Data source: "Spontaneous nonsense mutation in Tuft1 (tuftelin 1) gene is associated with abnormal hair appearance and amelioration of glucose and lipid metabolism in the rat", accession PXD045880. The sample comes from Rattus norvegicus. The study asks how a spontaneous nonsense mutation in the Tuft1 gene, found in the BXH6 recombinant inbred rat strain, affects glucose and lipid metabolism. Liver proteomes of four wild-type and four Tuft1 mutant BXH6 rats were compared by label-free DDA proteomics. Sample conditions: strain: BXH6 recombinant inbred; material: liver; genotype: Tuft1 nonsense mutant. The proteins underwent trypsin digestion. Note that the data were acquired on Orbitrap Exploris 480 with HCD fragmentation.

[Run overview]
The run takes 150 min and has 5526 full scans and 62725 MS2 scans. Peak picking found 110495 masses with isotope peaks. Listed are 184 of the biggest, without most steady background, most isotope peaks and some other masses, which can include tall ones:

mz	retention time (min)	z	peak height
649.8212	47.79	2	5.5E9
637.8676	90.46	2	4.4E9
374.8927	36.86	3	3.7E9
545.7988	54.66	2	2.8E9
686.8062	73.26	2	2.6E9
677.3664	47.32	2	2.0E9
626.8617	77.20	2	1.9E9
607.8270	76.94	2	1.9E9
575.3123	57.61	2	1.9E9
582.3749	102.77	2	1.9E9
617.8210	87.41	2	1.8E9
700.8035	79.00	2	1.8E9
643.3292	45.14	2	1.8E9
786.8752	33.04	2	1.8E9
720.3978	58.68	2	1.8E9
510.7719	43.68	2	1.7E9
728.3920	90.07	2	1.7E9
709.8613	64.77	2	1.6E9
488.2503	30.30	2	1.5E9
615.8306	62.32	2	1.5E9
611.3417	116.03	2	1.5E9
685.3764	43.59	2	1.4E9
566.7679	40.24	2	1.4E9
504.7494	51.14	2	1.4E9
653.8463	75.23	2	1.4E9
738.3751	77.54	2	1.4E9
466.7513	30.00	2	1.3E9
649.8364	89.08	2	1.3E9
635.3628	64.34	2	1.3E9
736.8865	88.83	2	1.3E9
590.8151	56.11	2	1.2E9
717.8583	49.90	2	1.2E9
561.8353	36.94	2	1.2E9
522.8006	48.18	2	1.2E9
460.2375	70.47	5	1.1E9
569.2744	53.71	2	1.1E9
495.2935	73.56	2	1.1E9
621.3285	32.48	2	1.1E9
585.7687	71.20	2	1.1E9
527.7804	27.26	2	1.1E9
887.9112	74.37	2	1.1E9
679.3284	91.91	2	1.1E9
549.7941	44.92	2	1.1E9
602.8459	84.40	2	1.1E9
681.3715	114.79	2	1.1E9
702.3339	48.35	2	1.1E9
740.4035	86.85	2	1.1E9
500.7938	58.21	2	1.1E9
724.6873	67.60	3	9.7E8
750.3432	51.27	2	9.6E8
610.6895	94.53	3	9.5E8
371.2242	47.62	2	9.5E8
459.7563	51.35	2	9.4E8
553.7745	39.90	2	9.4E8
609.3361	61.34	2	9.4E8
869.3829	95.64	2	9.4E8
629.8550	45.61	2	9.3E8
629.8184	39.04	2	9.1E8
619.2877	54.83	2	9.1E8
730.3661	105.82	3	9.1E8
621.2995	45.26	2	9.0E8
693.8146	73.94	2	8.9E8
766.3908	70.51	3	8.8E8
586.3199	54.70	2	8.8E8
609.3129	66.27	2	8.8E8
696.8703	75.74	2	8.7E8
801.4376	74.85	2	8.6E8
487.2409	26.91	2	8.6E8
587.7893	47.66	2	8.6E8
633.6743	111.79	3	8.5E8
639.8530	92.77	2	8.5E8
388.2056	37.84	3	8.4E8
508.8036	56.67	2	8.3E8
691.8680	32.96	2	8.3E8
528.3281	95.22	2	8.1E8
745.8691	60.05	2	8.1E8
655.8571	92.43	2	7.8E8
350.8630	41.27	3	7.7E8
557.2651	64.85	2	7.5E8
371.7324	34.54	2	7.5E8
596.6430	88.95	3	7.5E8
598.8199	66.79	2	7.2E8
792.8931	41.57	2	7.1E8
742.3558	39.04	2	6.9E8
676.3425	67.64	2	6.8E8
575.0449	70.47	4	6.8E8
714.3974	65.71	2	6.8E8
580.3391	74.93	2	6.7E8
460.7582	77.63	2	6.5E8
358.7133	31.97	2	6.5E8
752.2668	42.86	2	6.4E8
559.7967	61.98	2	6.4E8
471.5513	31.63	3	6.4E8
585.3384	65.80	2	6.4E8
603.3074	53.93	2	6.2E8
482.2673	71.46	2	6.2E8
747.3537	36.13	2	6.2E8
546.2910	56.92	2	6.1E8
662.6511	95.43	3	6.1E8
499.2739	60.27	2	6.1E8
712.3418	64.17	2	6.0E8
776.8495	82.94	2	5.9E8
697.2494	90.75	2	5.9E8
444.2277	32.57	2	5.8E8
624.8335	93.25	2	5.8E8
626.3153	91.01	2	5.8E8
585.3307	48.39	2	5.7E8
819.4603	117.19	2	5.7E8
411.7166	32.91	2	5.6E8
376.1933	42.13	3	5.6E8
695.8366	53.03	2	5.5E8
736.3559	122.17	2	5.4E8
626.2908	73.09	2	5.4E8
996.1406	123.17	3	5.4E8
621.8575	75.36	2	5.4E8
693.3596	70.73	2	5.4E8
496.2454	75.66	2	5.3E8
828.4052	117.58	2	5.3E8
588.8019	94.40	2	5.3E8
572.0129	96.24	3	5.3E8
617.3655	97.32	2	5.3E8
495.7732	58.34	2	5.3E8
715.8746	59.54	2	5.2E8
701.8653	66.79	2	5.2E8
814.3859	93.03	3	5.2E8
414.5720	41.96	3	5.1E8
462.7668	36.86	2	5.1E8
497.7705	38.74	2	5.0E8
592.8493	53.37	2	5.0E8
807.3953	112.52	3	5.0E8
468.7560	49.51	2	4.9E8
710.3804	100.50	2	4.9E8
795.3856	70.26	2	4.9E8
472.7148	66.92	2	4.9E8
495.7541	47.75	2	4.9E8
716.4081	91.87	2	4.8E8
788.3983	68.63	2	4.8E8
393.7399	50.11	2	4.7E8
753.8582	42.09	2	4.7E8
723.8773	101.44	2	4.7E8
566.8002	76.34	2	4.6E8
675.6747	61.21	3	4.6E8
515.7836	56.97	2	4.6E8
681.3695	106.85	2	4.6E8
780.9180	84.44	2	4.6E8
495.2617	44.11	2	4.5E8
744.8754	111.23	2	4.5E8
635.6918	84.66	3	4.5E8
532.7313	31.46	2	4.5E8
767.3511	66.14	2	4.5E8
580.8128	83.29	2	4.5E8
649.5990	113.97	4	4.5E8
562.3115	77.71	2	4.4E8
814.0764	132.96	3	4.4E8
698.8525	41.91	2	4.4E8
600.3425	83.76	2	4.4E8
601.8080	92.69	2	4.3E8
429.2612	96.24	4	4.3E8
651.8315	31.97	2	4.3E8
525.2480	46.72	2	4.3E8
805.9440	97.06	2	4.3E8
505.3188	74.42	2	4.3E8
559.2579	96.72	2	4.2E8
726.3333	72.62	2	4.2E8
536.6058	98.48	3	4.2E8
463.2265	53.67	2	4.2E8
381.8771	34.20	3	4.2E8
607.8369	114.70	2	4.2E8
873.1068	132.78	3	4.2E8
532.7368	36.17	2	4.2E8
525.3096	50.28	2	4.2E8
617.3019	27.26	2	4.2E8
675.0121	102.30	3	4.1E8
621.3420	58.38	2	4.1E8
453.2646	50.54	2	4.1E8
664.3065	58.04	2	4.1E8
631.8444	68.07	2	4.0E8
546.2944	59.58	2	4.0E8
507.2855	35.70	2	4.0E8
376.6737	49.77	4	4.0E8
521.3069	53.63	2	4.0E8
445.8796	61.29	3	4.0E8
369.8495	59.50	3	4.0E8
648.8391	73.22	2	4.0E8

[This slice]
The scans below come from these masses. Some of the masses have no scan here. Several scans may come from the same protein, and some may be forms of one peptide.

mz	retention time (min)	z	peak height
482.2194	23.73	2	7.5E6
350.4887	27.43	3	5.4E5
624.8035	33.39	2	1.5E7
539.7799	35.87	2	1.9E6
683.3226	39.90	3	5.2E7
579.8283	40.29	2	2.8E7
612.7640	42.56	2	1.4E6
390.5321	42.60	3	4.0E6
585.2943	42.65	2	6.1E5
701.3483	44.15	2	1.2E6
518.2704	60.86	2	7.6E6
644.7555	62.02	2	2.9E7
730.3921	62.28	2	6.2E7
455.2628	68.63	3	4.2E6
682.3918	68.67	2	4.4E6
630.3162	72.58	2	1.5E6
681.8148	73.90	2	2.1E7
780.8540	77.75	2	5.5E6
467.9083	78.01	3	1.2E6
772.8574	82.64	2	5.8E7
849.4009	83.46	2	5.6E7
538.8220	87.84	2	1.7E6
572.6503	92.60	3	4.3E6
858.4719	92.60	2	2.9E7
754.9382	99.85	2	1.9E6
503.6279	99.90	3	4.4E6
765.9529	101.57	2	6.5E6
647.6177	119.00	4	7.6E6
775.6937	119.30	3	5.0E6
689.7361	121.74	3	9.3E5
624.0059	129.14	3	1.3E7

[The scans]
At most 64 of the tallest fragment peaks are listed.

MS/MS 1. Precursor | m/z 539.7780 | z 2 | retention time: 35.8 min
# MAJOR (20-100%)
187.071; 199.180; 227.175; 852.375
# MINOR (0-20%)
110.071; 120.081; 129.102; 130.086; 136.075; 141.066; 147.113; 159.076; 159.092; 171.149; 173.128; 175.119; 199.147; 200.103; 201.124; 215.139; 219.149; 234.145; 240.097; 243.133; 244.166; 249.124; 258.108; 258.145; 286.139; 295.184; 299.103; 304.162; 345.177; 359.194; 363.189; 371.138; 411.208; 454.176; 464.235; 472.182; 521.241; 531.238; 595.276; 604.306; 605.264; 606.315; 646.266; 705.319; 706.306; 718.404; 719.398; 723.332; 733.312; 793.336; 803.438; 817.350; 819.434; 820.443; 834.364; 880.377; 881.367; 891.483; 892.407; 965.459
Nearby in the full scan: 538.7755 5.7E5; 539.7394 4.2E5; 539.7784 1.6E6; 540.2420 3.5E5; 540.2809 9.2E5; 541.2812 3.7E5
Ranked matches:
1) LIEQMTESK, probability 99%
Protein: RAD50-interacting protein 1 (Rint1, A0A8I5ZVY6)
Assignments: 147.11 y1; 234.15 y2; 363.19 y3; 464.24 y4; 595.28 y5; 723.33 y6; 852.38 y7; 965.46 y8; 227.18 b2; 129.10 y1-H2O; 130.09 y1-NH3; 345.18 y3-H2O; 705.32 y6-H2O; 706.31 y6-NH3; 834.36 y7-H2O; 199.18 a2; 215.14 int(IE-CO); 240.10 int(EQ-H2O); 243.13 int(IE); 258.11 int(EQ)

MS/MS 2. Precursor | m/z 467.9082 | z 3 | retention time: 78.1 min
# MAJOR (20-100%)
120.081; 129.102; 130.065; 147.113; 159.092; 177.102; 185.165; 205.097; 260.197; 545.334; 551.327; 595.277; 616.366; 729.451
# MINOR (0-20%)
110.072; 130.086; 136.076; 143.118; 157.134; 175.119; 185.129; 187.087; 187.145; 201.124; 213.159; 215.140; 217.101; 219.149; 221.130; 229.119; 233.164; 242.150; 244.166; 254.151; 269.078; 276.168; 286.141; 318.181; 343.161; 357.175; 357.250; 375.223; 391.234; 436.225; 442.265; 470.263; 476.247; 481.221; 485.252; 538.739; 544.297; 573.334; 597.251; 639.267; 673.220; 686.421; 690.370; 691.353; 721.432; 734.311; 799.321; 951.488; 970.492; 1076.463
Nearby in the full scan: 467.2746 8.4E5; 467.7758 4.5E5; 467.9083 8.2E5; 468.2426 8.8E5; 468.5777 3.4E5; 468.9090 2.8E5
Ranked matches:
1) IVIDNIHGC(mmts)PFK, probability 99%
Protein: FAST kinase domain-containing protein 2, mitochondrial (Fastkd2, Q5M7V7)
Assignments: 147.11 y1; 391.23 y3; 597.25 y5; 734.31 y6; 481.22 y8^2+; 1076.46 y9; 538.74 y9^2+; 595.28 y10^2+; 213.16 b2; 129.10 y1-H2O; 130.09 y1-NH3; 276.17 y2-H2O; 185.17 a2; 343.16 int(IDN); 110.07 immonium H; 120.08 immonium F
Apparently also in the isolation window: GFIAGIDLK, charge 2, m/z 467.27; its peaks: 205.10 b2; 260.20 y2; 318.18 b3; 375.22 y3; 616.37 y6; 729.45 y7

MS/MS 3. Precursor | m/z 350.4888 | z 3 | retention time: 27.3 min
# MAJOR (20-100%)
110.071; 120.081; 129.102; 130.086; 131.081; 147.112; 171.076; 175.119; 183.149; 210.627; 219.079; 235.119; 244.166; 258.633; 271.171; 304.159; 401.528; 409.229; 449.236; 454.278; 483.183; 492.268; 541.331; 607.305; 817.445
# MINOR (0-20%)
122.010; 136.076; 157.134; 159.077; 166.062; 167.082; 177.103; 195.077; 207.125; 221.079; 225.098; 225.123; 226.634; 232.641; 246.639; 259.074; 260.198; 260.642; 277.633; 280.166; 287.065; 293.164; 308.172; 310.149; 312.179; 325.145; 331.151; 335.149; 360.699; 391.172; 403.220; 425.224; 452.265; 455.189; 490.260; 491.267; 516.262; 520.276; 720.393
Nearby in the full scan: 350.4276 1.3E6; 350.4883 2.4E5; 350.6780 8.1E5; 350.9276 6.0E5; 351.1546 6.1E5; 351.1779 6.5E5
Ranked matches:
1) TRPHLC(mmts)C(mmts)K, probability 85%
2) something unlisted, probability 15%
Protein: Extracellular matrix protein 1 (Ecm1, Q62894)
Assignments: 147.11 y1; 492.27 b4; 246.64 b4^2+; 129.10 y1-H2O; 130.09 y1-NH3; 110.07 immonium H

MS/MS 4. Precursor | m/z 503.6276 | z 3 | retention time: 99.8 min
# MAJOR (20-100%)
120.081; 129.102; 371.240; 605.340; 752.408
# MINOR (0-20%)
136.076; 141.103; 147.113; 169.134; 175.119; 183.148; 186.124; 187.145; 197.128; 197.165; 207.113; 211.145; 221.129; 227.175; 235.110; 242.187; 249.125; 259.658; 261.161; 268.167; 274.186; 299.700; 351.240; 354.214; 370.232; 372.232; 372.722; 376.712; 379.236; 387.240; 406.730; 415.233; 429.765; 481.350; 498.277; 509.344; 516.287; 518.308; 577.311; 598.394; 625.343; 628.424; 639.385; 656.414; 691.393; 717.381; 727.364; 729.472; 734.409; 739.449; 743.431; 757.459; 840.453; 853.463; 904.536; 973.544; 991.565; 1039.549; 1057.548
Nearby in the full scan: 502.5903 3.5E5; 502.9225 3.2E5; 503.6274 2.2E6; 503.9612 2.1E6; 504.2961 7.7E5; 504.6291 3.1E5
Ranked matches:
1) KLPLGFTFSFPVR, probability 99%
Protein: Hexokinase-4 (Gck, P17712)
Assignments: 175.12 y1; 274.19 y2; 371.24 y3; 186.12 y3^2+; 518.31 y4; 259.66 y4^2+; 605.34 y5; 752.41 y6; 376.71 y6^2+; 853.46 y7; 1057.55 y9; 242.19 b2; 509.34 b5; 656.41 b6; 757.46 b7; 379.24 b7^2+; 904.54 b8; 991.57 b9; 354.21 y3-NH3; 577.31 y10-NH3^2+; 625.34 y11-H2O^2+; 639.39 b6-NH3; 739.45 b7-H2O; 370.23 b7-H2O^2+; 973.54 b9-H2O; 481.35 a5; 169.13 int(PV-CO); 183.15 int(LP-CO); 197.13 int(PV); 207.11 int(FS-CO); 211.15 int(LP); 221.13 int(FT-CO); 235.11 int(FS); 249.13 int(FT); 268.17 int(PLG); 415.23 int(PLGF); 120.08 immonium F

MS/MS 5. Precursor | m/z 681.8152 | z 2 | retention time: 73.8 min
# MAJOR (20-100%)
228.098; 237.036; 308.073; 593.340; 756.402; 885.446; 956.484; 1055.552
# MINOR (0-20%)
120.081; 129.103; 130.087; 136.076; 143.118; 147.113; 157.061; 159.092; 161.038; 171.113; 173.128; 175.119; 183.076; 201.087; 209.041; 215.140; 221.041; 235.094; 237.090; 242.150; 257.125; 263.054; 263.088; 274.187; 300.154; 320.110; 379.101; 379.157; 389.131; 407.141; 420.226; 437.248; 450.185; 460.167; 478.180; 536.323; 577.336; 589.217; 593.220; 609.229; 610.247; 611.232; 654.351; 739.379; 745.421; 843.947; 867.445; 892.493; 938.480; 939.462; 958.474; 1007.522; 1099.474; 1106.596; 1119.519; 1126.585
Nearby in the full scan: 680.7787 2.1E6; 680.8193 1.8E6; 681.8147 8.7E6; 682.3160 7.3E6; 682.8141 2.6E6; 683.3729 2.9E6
Ranked matches:
1) SC(mmts)AVAEYGVYVR, probability 99%
Protein: Haptoglobin (Hp, P06866)
Assignments: 175.12 y1; 274.19 y2; 437.25 y3; 536.32 y4; 593.34 y5; 756.40 y6; 885.45 y7; 956.48 y8; 1055.55 y9; 1126.59 y10; 237.04 b2; 308.07 b3; 407.14 b4; 478.18 b5; 420.23 y3-NH3; 739.38 y6-NH3; 938.48 y8-H2O; 939.46 y8-NH3; 389.13 b4-H2O; 460.17 b5-H2O; 589.22 b6-H2O; 209.04 a2; 450.19 a5; 143.12 int(AV-CO); 171.11 int(AV); 183.08 int(AE-H2O); 201.09 int(AE); 221.04 int(C(mmts)A); 242.15 int(AVA); 300.15 int(VAE); 320.11 int(C(mmts)AV); 136.08 immonium Y

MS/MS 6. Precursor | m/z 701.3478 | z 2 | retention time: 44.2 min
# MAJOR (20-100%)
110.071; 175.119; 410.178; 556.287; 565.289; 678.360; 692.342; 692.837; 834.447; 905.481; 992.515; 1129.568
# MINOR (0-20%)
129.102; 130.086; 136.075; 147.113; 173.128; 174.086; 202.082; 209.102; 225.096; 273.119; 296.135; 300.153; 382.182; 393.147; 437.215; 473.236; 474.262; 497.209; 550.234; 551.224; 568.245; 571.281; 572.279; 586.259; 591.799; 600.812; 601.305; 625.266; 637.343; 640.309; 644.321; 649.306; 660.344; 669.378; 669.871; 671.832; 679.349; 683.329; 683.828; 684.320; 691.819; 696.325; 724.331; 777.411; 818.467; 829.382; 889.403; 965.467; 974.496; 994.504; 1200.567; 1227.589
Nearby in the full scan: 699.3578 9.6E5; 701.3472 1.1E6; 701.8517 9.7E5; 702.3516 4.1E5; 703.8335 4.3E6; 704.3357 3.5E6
Ranked matches:
1) NSAHSAGVGAIFDR, probability 99%
Protein: Retinoic acid receptor RXR-alpha (Rxra, Q05343) (or a close relative)
Assignments: 175.12 y1; 437.22 y3; 678.36 y6; 777.41 y7; 834.45 y8; 905.48 y9; 992.52 y10; 1129.57 y11; 565.29 y11^2+; 600.81 y12^2+; 644.32 y13^2+; 202.08 b2; 273.12 b3; 410.18 b4; 497.21 b5; 568.25 b6; 625.27 b7; 724.33 b8; 965.47 b11; 1227.59 b13; 660.34 y6-H2O; 974.50 y10-H2O; 556.29 y11-H2O^2+; 591.80 y12-H2O^2+; 393.15 b4-NH3; 550.23 b6-H2O; 551.22 b6-NH3; 382.18 b9-H2O^2+; 174.09 a2; 692.34 parent-H2O^2+; 692.84 parent-NH3^2+; 209.10 int(AH); 225.10 int(HS); 296.14 int(SAH); 110.07 immonium H

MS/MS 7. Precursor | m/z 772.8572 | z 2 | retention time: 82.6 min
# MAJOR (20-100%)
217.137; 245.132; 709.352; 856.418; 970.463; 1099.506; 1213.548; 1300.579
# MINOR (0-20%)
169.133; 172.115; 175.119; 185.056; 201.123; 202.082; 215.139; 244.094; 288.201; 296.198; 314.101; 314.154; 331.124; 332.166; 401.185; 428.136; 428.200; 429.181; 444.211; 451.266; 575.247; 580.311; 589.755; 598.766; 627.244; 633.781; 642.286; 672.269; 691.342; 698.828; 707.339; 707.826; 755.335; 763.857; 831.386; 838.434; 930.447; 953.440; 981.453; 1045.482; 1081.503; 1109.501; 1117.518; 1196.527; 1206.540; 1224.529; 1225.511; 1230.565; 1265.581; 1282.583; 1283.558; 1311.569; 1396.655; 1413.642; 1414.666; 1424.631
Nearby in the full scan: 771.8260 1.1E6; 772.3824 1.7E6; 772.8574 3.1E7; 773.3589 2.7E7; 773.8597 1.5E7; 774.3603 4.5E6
Ranked matches:
1) MLSNENFEEYLR, probability 99%
Protein: Retinol-binding protein 1 (Rbp1, P02696)
Assignments: 175.12 y1; 288.20 y2; 451.27 y3; 580.31 y4; 709.35 y5; 856.42 y6; 970.46 y7; 1099.51 y8; 1213.55 y9; 1300.58 y10; 707.34 y11^2+; 245.13 b2; 332.17 b3; 575.25 b5; 691.34 y5-H2O; 953.44 y7-NH3; 1081.50 y8-H2O; 1196.53 y9-NH3; 598.77 y9-NH3^2+; 1283.56 y10-NH3; 642.29 y10-NH3^2+; 698.83 y11-NH3^2+; 314.15 b3-H2O; 428.20 b4-H2O; 429.18 b4-NH3; 672.27 b6-NH3; 217.14 a2; 763.86 parent-H2O^2+; 201.12 int(LS); 202.08 int(SN); 244.09 int(NE); 331.12 int(SNE); 444.21 int(LSNE)

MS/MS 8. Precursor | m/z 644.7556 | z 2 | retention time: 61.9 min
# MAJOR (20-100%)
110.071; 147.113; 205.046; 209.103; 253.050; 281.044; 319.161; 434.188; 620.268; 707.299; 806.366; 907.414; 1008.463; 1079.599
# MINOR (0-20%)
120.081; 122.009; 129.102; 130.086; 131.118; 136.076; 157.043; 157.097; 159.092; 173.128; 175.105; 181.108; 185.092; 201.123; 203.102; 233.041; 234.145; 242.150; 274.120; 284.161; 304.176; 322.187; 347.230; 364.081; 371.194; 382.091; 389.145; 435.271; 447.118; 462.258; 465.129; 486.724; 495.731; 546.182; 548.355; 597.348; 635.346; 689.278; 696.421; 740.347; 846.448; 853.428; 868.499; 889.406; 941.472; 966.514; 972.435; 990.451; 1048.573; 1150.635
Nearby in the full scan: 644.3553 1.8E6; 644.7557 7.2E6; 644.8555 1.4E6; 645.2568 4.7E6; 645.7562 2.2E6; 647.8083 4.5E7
Ranked matches:
1) C(mmts)MTTVSWDGDK, probability 99%
Protein: Retinol-binding protein 1 (Rbp1, P02696)
Assignments: 147.11 y1; 319.16 y3; 434.19 y4; 620.27 y5; 707.30 y6; 806.37 y7; 907.41 y8; 1008.46 y9; 281.04 b2; 382.09 b3; 129.10 y1-H2O; 130.09 y1-NH3; 889.41 y8-H2O; 990.45 y9-H2O; 495.73 y9-H2O^2+; 364.08 b3-H2O; 465.13 b4-H2O; 122.01 a1; 253.05 a2; 173.13 int(TV-CO); 185.09 int(TT-H2O); 201.12 int(TV); 203.10 int(TT); 274.12 int(SW); 389.15 int(SWD); 159.09 immonium W

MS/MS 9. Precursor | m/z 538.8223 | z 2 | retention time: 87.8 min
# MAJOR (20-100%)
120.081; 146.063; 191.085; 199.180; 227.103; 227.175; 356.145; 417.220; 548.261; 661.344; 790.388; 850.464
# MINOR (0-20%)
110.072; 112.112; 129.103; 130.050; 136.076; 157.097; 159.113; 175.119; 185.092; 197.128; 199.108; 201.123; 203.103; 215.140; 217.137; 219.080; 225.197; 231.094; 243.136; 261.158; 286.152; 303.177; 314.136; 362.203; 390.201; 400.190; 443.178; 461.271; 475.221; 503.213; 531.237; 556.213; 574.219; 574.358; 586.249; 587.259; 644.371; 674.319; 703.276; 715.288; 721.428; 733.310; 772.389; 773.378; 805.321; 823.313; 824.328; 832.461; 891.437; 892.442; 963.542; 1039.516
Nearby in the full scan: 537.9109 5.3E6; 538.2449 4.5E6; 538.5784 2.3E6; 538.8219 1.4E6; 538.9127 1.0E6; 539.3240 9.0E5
Ranked matches:
1) ILEFLVTGGK, probability 99%
Protein: Solute carrier family 43, member 1 (Slc43a1, A0A8I6A4J7)
Assignments: 261.16 y3; 362.20 y4; 461.27 y5; 574.36 y6; 721.43 y7; 850.46 y8; 963.54 y9; 227.18 b2; 129.10 y1-H2O; 832.46 y8-H2O; 417.22 y8-NH3^2+; 199.18 a2; 390.20 int(LEF); 120.08 immonium F

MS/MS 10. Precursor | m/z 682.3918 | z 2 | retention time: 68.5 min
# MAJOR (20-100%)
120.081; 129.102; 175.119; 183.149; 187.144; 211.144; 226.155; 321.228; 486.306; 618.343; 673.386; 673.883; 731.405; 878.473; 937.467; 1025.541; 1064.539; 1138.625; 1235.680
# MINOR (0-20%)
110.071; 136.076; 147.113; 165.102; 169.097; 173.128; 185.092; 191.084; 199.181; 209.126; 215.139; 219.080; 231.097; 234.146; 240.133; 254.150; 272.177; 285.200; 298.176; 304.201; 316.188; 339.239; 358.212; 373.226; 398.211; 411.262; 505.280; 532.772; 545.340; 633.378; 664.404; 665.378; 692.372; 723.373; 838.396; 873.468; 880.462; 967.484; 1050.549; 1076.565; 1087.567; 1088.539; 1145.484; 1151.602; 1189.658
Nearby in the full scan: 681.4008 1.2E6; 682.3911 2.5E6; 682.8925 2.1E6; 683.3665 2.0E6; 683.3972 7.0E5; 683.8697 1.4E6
Ranked matches:
1) KPLFFGEGTVLR, probability 99%
Protein: Cytosolic purine 5'-nucleotidase (Nt5c2, D3ZMY7)
Assignments: 175.12 y1; 545.34 y5; 731.41 y7; 878.47 y8; 1025.54 y9; 1138.63 y10; 1235.68 y11; 618.34 y11^2+; 226.16 b2; 339.24 b3; 486.31 b4; 633.38 b5; 1189.66 b11; 209.13 b2-NH3; 321.23 b3-H2O; 673.39 parent-H2O^2+; 673.88 parent-NH3^2+; 183.15 int(PL-CO); 211.14 int(PL); 358.21 int(PLF); 505.28 int(PLFF); 120.08 immonium F
Apparently also in the isolation window: TLTIVDTGIGM(ox)TK, charge 2, m/z 683.36; its peaks: 147.11 y1; 215.14 b2; 316.19 b3; 723.37 y7; 838.40 y8; 937.47 y9; 1050.55 y10; 1151.60 y11

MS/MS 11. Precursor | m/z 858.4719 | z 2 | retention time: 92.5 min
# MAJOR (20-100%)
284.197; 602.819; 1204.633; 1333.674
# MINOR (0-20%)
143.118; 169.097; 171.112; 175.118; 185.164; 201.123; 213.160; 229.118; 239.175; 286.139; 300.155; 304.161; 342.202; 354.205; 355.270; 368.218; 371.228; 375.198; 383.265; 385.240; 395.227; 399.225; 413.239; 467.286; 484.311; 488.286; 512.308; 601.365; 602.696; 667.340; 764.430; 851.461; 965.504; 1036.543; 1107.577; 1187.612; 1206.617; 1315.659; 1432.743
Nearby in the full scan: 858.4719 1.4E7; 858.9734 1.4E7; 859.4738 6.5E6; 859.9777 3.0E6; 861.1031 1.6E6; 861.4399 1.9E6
Ranked matches:
1) GLLVEPAANSYLLAER, probability 99%
Protein: Protein-glutamine gamma-glutamyltransferase 2 (Tgm2, Q9WVJ6)
Assignments: 175.12 y1; 304.16 y2; 375.20 y3; 488.29 y4; 601.37 y5; 764.43 y6; 851.46 y7; 965.50 y8; 1036.54 y9; 1107.58 y10; 1204.63 y11; 602.82 y11^2+; 1333.67 y12; 667.34 y12^2+; 1432.74 y13; 171.11 b2; 284.20 b3; 383.27 b4; 512.31 b5; 1187.61 y11-NH3; 1315.66 y12-H2O; 143.12 a2; 355.27 a4; 484.31 a5; 169.10 int(PA); 185.16 int(LV-CO); 201.12 int(VE-CO); 213.16 int(LV); 229.12 int(VE); 342.20 int(LVE)

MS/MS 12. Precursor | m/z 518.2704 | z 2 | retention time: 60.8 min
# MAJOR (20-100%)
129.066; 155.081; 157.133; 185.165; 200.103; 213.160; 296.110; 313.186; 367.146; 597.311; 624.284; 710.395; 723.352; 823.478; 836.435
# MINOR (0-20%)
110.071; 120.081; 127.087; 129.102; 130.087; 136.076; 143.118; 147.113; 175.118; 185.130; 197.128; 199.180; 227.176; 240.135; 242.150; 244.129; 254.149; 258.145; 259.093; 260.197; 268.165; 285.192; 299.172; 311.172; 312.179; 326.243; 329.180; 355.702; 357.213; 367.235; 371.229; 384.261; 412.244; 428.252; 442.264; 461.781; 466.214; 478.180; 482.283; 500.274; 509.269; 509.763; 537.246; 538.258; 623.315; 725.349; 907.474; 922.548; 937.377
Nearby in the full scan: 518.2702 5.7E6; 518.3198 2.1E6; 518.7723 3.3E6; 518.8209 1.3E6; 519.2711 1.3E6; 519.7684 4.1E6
Ranked matches:
1) GAALVSAVAC(mmts)K, probability 99%
Protein: Hexokinase-4 (Gck, P17712)
Assignments: 147.11 y1; 296.11 y2; 367.15 y3; 466.21 y4; 624.28 y6; 723.35 y7; 836.44 y8; 907.47 y9; 129.07 b2; 200.10 b3; 313.19 b4; 129.10 y1-H2O; 130.09 y1-NH3; 285.19 a4; 509.27 parent-H2O^2+; 157.13 int(AL-CO); 185.13 int(AL); 240.14 int(VSA-H2O); 242.15 int(AVA); 258.15 int(VSA); 329.18 int(SAVA); 357.21 int(VSAV); 371.23 int(ALVS)
Apparently also in the isolation window: LVLLDGIHR, charge 2, m/z 518.32; its peaks: 175.12 y1; 213.16 b2; 312.18 y2; 326.24 b3; 482.28 y4; 597.31 y5; 710.40 y6; 823.48 y7; 922.55 y8

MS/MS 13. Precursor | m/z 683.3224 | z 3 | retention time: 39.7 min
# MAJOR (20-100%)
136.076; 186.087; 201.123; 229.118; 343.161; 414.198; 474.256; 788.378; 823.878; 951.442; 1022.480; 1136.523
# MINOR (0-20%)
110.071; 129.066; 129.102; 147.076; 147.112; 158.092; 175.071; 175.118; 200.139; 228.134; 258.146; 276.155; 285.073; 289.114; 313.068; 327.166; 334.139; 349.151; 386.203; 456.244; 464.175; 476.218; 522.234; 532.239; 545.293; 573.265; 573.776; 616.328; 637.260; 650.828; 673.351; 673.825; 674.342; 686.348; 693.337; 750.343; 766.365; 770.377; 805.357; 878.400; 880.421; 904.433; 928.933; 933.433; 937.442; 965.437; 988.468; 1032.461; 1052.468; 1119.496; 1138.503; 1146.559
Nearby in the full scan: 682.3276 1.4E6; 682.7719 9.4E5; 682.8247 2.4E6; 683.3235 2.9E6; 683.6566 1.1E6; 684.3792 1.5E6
Ranked matches:
1) SSNLDEQQELVERDEEK, probability 99%
Protein: Receptor-type tyrosine-protein phosphatase C (Ptprc, P04157)
Assignments: 147.11 y1; 276.16 y2; 904.43 y7; 1146.56 y9; 766.37 y12^2+; 823.88 y13^2+; 880.42 y14^2+; 937.44 y15^2+; 175.07 b2; 289.11 b3; 129.10 y1-H2O; 258.15 y2-H2O; 693.34 y11-NH3^2+; 928.93 y15-NH3^2+; 147.08 a2
Apparently also in the isolation window: DINAYNGAAPTEK, charge 2, m/z 682.33; its peaks: 229.12 b2; 343.16 b3; 414.20 b4; 474.26 y4; 545.29 y5; 616.33 y6; 673.35 y7

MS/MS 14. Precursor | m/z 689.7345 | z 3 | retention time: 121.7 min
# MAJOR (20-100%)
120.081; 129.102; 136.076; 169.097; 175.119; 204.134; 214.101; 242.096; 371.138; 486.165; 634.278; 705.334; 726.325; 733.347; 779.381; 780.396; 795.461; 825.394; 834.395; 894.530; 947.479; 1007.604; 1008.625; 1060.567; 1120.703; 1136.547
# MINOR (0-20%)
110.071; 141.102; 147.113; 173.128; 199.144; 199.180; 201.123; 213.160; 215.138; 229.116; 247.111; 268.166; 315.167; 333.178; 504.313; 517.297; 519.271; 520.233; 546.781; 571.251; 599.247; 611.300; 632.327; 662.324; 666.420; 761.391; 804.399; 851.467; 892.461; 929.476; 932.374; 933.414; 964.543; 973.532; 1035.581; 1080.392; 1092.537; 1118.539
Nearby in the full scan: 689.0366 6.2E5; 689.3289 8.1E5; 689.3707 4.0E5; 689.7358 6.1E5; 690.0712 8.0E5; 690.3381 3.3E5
Ranked matches:
1) DLLKPDLVLLLTVNSEER, probability 90%
Protein: UMP-CMP kinase 2, mitochondrial (Cmpk2, D3ZC63)
Assignments: 175.12 y1; 520.23 y4; 634.28 y5; 733.35 y6; 834.40 y7; 947.48 y8; 1060.57 y9; 229.12 b2; 795.46 b7; 894.53 b8; 504.31 b9^2+; 1120.70 b10; 929.48 y8-H2O; 333.18 b6-NH3^2+; 201.12 a2; 315.17 int(TVN)

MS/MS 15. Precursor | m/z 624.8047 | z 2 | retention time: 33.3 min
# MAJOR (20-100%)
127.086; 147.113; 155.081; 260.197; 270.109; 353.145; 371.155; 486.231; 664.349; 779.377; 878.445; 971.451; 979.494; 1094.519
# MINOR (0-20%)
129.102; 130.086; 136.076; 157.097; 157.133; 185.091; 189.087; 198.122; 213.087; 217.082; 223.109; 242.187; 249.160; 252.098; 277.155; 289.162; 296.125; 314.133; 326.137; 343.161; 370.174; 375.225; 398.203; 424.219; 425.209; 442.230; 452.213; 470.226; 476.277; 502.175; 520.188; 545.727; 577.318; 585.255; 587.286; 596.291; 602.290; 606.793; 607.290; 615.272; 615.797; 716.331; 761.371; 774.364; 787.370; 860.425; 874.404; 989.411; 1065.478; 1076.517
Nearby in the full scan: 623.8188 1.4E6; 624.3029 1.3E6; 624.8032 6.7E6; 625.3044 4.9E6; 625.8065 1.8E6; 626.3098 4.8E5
Ranked matches:
1) GPDTVDSTTDIK, probability 99%
Protein: Lysosome-associated membrane glycoprotein 1 (Lamp1, P14562)
Assignments: 147.11 y1; 260.20 y2; 375.23 y3; 476.28 y4; 577.32 y5; 664.35 y6; 779.38 y7; 878.45 y8; 979.49 y9; 1094.52 y10; 596.29 y11^2+; 155.08 b2; 270.11 b3; 371.16 b4; 470.23 b5; 585.26 b6; 989.41 b10; 129.10 y1-H2O; 130.09 y1-NH3; 242.19 y2-H2O; 761.37 y7-H2O; 1076.52 y10-H2O; 587.29 y11-H2O^2+; 252.10 b3-H2O; 353.15 b4-H2O; 452.21 b5-H2O; 127.09 a2; 343.16 a4; 442.23 a5; 615.80 parent-H2O^2+; 185.09 int(PD-CO); 189.09 int(ST); 213.09 int(PD); 217.08 int(DT); 296.13 int(PDT-H2O); 314.13 int(PDT)

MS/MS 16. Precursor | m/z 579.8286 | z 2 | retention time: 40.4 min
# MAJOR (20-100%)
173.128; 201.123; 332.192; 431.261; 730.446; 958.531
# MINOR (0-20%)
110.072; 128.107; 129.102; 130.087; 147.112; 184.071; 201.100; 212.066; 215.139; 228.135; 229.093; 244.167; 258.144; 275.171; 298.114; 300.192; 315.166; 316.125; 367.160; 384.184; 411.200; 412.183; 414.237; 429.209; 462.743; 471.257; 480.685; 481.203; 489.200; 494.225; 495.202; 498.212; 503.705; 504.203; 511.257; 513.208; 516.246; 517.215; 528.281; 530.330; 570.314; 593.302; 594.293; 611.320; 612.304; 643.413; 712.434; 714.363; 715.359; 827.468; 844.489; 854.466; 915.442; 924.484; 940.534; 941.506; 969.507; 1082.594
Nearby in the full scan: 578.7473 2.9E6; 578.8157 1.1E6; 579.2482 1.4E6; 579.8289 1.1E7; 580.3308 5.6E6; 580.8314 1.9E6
Ranked matches:
1) SINNSLVVGQK, probability 99%
Protein: Protein-glutamine gamma-glutamyltransferase 2 (Tgm2, Q9WVJ6)
Assignments: 147.11 y1; 275.17 y2; 332.19 y3; 431.26 y4; 530.33 y5; 643.41 y6; 730.45 y7; 844.49 y8; 958.53 y9; 201.12 b2; 315.17 b3; 429.21 b4; 516.25 b5; 827.47 b8; 129.10 y1-H2O; 130.09 y1-NH3; 258.14 y2-NH3; 414.24 y4-NH3; 712.43 y7-H2O; 941.51 y9-NH3; 471.26 y9-NH3^2+; 411.20 b4-H2O; 412.18 b4-NH3; 611.32 b6-H2O; 612.30 b6-NH3; 173.13 a2; 201.10 int(NN-CO); 228.14 int(IN); 229.09 int(NN); 298.11 int(NNS-H2O); 300.19 int(SLV); 316.13 int(NNS)

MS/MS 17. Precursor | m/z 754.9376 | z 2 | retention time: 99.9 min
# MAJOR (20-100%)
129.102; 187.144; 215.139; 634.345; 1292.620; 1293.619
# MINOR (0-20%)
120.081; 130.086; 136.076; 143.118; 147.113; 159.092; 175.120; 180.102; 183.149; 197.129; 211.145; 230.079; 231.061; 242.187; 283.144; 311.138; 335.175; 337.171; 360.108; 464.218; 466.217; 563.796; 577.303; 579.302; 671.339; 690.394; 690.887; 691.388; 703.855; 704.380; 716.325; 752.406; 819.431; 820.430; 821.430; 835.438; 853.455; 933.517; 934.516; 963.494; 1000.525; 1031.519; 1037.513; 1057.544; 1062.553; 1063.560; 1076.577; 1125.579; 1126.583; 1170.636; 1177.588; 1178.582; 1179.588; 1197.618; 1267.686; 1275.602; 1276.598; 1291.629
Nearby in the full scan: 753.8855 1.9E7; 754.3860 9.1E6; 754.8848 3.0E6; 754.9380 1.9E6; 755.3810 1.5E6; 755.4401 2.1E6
Same neutral mass as scan 4, in a different charge state and at about the same time. Recurring here: that scan's b2, y1, y6, y7 and y9.
Ranked matches:
1) KLPLGFTFSFPVR, probability 99%
Protein: Hexokinase-4 (Gck, P17712)
Assignments: 175.12 y1; 752.41 y6; 853.46 y7; 1000.53 y8; 1057.54 y9; 1170.64 y10; 1267.69 y11; 634.35 y11^2+; 690.89 y12^2+; 242.19 b2; 835.44 y7-H2O; 577.30 y10-NH3^2+; 120.08 immonium F

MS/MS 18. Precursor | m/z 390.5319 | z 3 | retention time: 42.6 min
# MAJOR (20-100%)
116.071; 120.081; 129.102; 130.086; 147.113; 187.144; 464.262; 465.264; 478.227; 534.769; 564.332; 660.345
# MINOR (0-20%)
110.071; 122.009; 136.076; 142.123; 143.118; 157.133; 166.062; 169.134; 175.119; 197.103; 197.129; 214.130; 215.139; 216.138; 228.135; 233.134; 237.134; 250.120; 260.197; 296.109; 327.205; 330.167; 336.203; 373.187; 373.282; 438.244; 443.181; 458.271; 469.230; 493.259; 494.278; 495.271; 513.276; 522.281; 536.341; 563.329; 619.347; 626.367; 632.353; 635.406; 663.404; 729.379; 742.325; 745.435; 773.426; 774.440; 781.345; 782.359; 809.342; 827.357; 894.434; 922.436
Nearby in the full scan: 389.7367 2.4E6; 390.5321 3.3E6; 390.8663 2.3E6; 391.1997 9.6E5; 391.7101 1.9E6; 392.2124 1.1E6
Ranked matches:
1) TLGRPTTFC(mmts)K, probability 99%
Protein: glucuronosyltransferase (Ugt2a3, A6KU29)
Assignments: 147.11 y1; 296.11 y2; 443.18 y3; 742.33 y6; 478.23 y8^2+; 534.77 y9^2+; 215.14 b2; 626.37 b6; 129.10 y1-H2O; 130.09 y1-NH3; 197.13 b2-H2O; 187.14 a2; 214.13 int(GR); 120.08 immonium F

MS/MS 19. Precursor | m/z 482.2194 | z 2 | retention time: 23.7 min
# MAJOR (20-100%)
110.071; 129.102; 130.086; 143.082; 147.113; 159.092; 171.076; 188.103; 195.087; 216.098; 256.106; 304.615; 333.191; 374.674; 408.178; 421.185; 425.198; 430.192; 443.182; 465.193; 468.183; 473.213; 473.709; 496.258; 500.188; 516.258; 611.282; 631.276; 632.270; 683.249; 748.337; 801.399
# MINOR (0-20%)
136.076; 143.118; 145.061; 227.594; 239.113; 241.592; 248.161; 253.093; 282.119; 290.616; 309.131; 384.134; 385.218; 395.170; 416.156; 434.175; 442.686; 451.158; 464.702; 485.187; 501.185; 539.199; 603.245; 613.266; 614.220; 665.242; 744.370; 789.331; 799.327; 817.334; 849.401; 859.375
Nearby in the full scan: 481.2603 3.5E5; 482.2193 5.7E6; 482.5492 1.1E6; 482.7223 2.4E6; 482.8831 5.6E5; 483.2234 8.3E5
Ranked matches:
1) NTHDYWK, probability 99%
Protein: inorganic diphosphatase (Ppa1, Q499R7)
Assignments: 147.11 y1; 333.19 y2; 496.26 y3; 611.28 y4; 748.34 y5; 374.67 y5^2+; 425.20 y6^2+; 216.10 b2; 468.18 b4; 817.33 b6; 129.10 y1-H2O; 130.09 y1-NH3; 451.16 b4-NH3; 614.22 b5-NH3; 188.10 a2; 789.33 a6; 473.21 parent-H2O^2+; 473.71 parent-NH3^2+; 239.11 int(TH); 253.09 int(HD); 416.16 int(HDY); 110.07 immonium H; 136.08 immonium Y; 159.09 immonium W

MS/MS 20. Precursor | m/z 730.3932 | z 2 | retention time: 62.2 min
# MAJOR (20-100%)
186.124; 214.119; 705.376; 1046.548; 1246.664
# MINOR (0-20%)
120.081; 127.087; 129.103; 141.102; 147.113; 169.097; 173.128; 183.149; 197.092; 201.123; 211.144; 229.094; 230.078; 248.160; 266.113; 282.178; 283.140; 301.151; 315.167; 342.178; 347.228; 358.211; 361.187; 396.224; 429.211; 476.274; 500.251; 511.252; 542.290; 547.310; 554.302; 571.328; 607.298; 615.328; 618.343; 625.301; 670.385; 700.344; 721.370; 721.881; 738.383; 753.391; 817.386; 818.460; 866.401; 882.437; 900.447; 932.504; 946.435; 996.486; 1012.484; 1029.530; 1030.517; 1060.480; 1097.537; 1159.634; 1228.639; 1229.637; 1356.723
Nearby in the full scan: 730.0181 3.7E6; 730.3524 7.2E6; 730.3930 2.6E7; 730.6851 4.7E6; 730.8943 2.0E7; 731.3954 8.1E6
Ranked matches:
1) NVSLNNLSAAEVTK, probability 99%
Protein: NADH dehydrogenase [ubiquinone] 1 alpha subcomplex subunit 2 (Ndufa2, D3ZS58)
Assignments: 147.11 y1; 248.16 y2; 347.23 y3; 476.27 y4; 547.31 y5; 618.34 y6; 705.38 y7; 818.46 y8; 932.50 y9; 1046.55 y10; 1159.63 y11; 1246.66 y12; 214.12 b2; 301.15 b3; 129.10 y1-H2O; 1029.53 y10-NH3; 1229.64 y12-NH3; 615.33 y12-NH3^2+; 197.09 b2-NH3; 283.14 b3-H2O; 396.22 b4-H2O; 511.25 b5-NH3; 625.30 b6-NH3; 738.38 b7-NH3; 186.12 a2; 721.88 parent-NH3^2+; 173.13 int(SL-CO); 201.12 int(SL); 229.09 int(NN); 315.17 int(SLN); 342.18 int(LNN); 429.21 int(SLNN)

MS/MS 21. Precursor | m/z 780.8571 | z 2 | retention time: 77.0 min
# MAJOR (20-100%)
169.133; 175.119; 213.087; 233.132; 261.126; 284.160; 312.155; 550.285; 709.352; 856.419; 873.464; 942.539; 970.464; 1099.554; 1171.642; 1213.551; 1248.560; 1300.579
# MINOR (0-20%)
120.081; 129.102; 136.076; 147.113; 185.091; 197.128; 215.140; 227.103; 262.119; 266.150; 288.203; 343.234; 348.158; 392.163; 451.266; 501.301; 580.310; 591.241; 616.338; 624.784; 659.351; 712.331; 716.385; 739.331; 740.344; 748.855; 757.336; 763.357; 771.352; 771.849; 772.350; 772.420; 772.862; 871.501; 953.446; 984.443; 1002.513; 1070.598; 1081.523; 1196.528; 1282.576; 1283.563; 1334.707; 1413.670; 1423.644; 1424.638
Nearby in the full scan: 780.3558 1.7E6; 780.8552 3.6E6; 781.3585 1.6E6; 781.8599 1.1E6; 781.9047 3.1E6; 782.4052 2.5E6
Against scan 7, this peptide measures about 16.00 Da heavier. The peaks in common include that scan's y2, y3, y4, y5, y6, y7, y9 and y10. Moved by the same mass: scan 7's b2 to 261.13, b3 to 348.16, b5 to 591.24.
Ranked matches:
1) M(ox)LSNENFEEYLR, probability 99%
Protein: Retinol-binding protein 1 (Rbp1, P02696)
Assignments: 175.12 y1; 288.20 y2; 451.27 y3; 580.31 y4; 709.35 y5; 856.42 y6; 970.46 y7; 1213.55 y9; 1300.58 y10; 1413.67 y11; 261.13 b2; 348.16 b3; 591.24 b5; 1196.53 y9-NH3; 1282.58 y10-H2O; 1283.56 y10-NH3; 197.13 b2-CH4SO; 284.16 b3-CH4SO; 233.13 a2; 748.86 parent-CH4SO^2+; 771.85 parent-H2O^2+; 262.12 int(NF); 120.08 immonium F; 136.08 immonium Y; 772.35 parent-H2O^2+ M+1

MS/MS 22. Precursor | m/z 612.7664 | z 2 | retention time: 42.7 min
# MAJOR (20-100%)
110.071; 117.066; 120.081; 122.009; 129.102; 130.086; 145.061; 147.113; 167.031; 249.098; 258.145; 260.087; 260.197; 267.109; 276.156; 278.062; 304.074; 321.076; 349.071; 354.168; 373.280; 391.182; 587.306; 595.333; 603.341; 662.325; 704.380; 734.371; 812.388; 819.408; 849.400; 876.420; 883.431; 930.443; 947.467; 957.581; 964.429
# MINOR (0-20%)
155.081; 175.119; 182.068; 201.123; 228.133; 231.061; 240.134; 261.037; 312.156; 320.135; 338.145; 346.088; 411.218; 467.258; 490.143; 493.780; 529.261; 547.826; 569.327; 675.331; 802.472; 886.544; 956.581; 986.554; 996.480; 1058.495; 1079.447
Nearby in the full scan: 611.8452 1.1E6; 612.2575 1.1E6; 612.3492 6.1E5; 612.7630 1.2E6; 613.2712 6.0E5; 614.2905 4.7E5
Ranked matches:
1) C(mmts)QQDSDELLK, probability 99%
Protein: Ubiquitin-like modifier activating enzyme 6 (Uba6, A0ABK0LTY5)
Assignments: 147.11 y1; 260.20 y2; 373.28 y3; 704.38 y6; 819.41 y7; 947.47 y8; 278.06 b2; 129.10 y1-H2O; 130.09 y1-NH3; 930.44 y8-NH3; 1058.50 y9-NH3; 529.26 y9-H2O^2+; 261.04 b2-NH3; 122.01 a1
Apparently also in the isolation window: AGVLAHLEEER, charge 2, m/z 612.32; its peaks: 175.12 y1; 228.13 b3; 675.33 y5; 812.39 y6; 883.43 y7

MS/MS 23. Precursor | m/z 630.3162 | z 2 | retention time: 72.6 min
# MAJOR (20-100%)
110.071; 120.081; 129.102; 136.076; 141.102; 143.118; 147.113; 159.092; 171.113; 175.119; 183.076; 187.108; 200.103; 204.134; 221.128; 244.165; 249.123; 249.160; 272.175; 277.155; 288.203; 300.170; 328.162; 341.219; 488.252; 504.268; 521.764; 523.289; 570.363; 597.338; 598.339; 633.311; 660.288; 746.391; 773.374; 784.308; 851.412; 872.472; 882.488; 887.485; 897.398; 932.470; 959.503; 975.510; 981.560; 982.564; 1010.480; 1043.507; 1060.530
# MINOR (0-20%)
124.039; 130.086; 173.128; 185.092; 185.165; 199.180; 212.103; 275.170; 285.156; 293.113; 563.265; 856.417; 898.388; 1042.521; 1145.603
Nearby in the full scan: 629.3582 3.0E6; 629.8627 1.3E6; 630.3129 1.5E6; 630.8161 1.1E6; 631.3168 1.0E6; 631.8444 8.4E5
Ranked matches:
1) AQQWLEDLEK, probability 99%
Protein: Ras-related protein Rab-17 (Rab17, A0A9K3Y7P9)
Assignments: 147.11 y1; 504.27 y4; 633.31 y5; 746.39 y6; 932.47 y7; 1060.53 y8; 200.10 b2; 328.16 b3; 129.10 y1-H2O; 130.09 y1-NH3; 1042.52 y8-H2O; 1043.51 y8-NH3; 521.76 y8-H2O^2+; 183.08 b2-NH3; 300.17 a3; 159.09 immonium W

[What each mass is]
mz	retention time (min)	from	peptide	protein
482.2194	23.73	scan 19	NTHDYWK	Ppa1
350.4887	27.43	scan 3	TRPHLC(mmts)C(mmts)K	Ecm1
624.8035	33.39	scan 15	GPDTVDSTTDIK	Lamp1
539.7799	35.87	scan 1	LIEQMTESK	Rint1
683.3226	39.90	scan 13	SSNLDEQQELVERDEEK	Ptprc
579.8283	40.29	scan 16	SINNSLVVGQK	Tgm2
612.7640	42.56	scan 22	C(mmts)QQDSDELLK	Uba6
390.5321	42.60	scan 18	TLGRPTTFC(mmts)K	Ugt2a3
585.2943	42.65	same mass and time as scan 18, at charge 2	TLGRPTTFC(mmts)K	Ugt2a3
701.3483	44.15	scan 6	NSAHSAGVGAIFDR	Rxra (or a close relative)
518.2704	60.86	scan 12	GAALVSAVAC(mmts)K	Gck
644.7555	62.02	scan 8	C(mmts)MTTVSWDGDK	Rbp1
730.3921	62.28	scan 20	NVSLNNLSAAEVTK	Ndufa2
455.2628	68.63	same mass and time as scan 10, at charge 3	KPLFFGEGTVLR	Nt5c2
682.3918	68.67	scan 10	KPLFFGEGTVLR	Nt5c2
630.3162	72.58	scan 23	AQQWLEDLEK	Rab17
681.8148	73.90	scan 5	SC(mmts)AVAEYGVYVR	Hp
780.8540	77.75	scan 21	M(ox)LSNENFEEYLR	Rbp1
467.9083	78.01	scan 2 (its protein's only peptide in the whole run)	IVIDNIHGC(mmts)PFK	Fastkd2 (rests on one peptide)
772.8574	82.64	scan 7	MLSNENFEEYLR	Rbp1
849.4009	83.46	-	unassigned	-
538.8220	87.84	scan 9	ILEFLVTGGK	Slc43a1
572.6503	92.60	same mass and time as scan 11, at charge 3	GLLVEPAANSYLLAER	Tgm2
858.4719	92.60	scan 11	GLLVEPAANSYLLAER	Tgm2
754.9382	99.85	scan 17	KLPLGFTFSFPVR	Gck
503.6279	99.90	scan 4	KLPLGFTFSFPVR	Gck
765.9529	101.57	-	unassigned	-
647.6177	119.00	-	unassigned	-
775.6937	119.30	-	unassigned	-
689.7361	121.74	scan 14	DLLKPDLVLLLTVNSEER	Cmpk2
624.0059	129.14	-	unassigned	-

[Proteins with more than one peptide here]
- Scans 4, 12 and 17: 2 peptides of Hexokinase-4 (Gck, P17712). These scans cover residues 143-155 and 448-458 of its 465 residues.
- Scans 7, 8 and 21: 2 peptides of Retinol-binding protein 1 (Rbp1, P02696). These scans cover residues 11-22 and 83-93 of its 135 residues.
- Scans 11 and 16: 2 peptides of Protein-glutamine gamma-glutamyltransferase 2 (Tgm2, Q9WVJ6). These scans cover residues 415-425 and 564-579 of its 686 residues.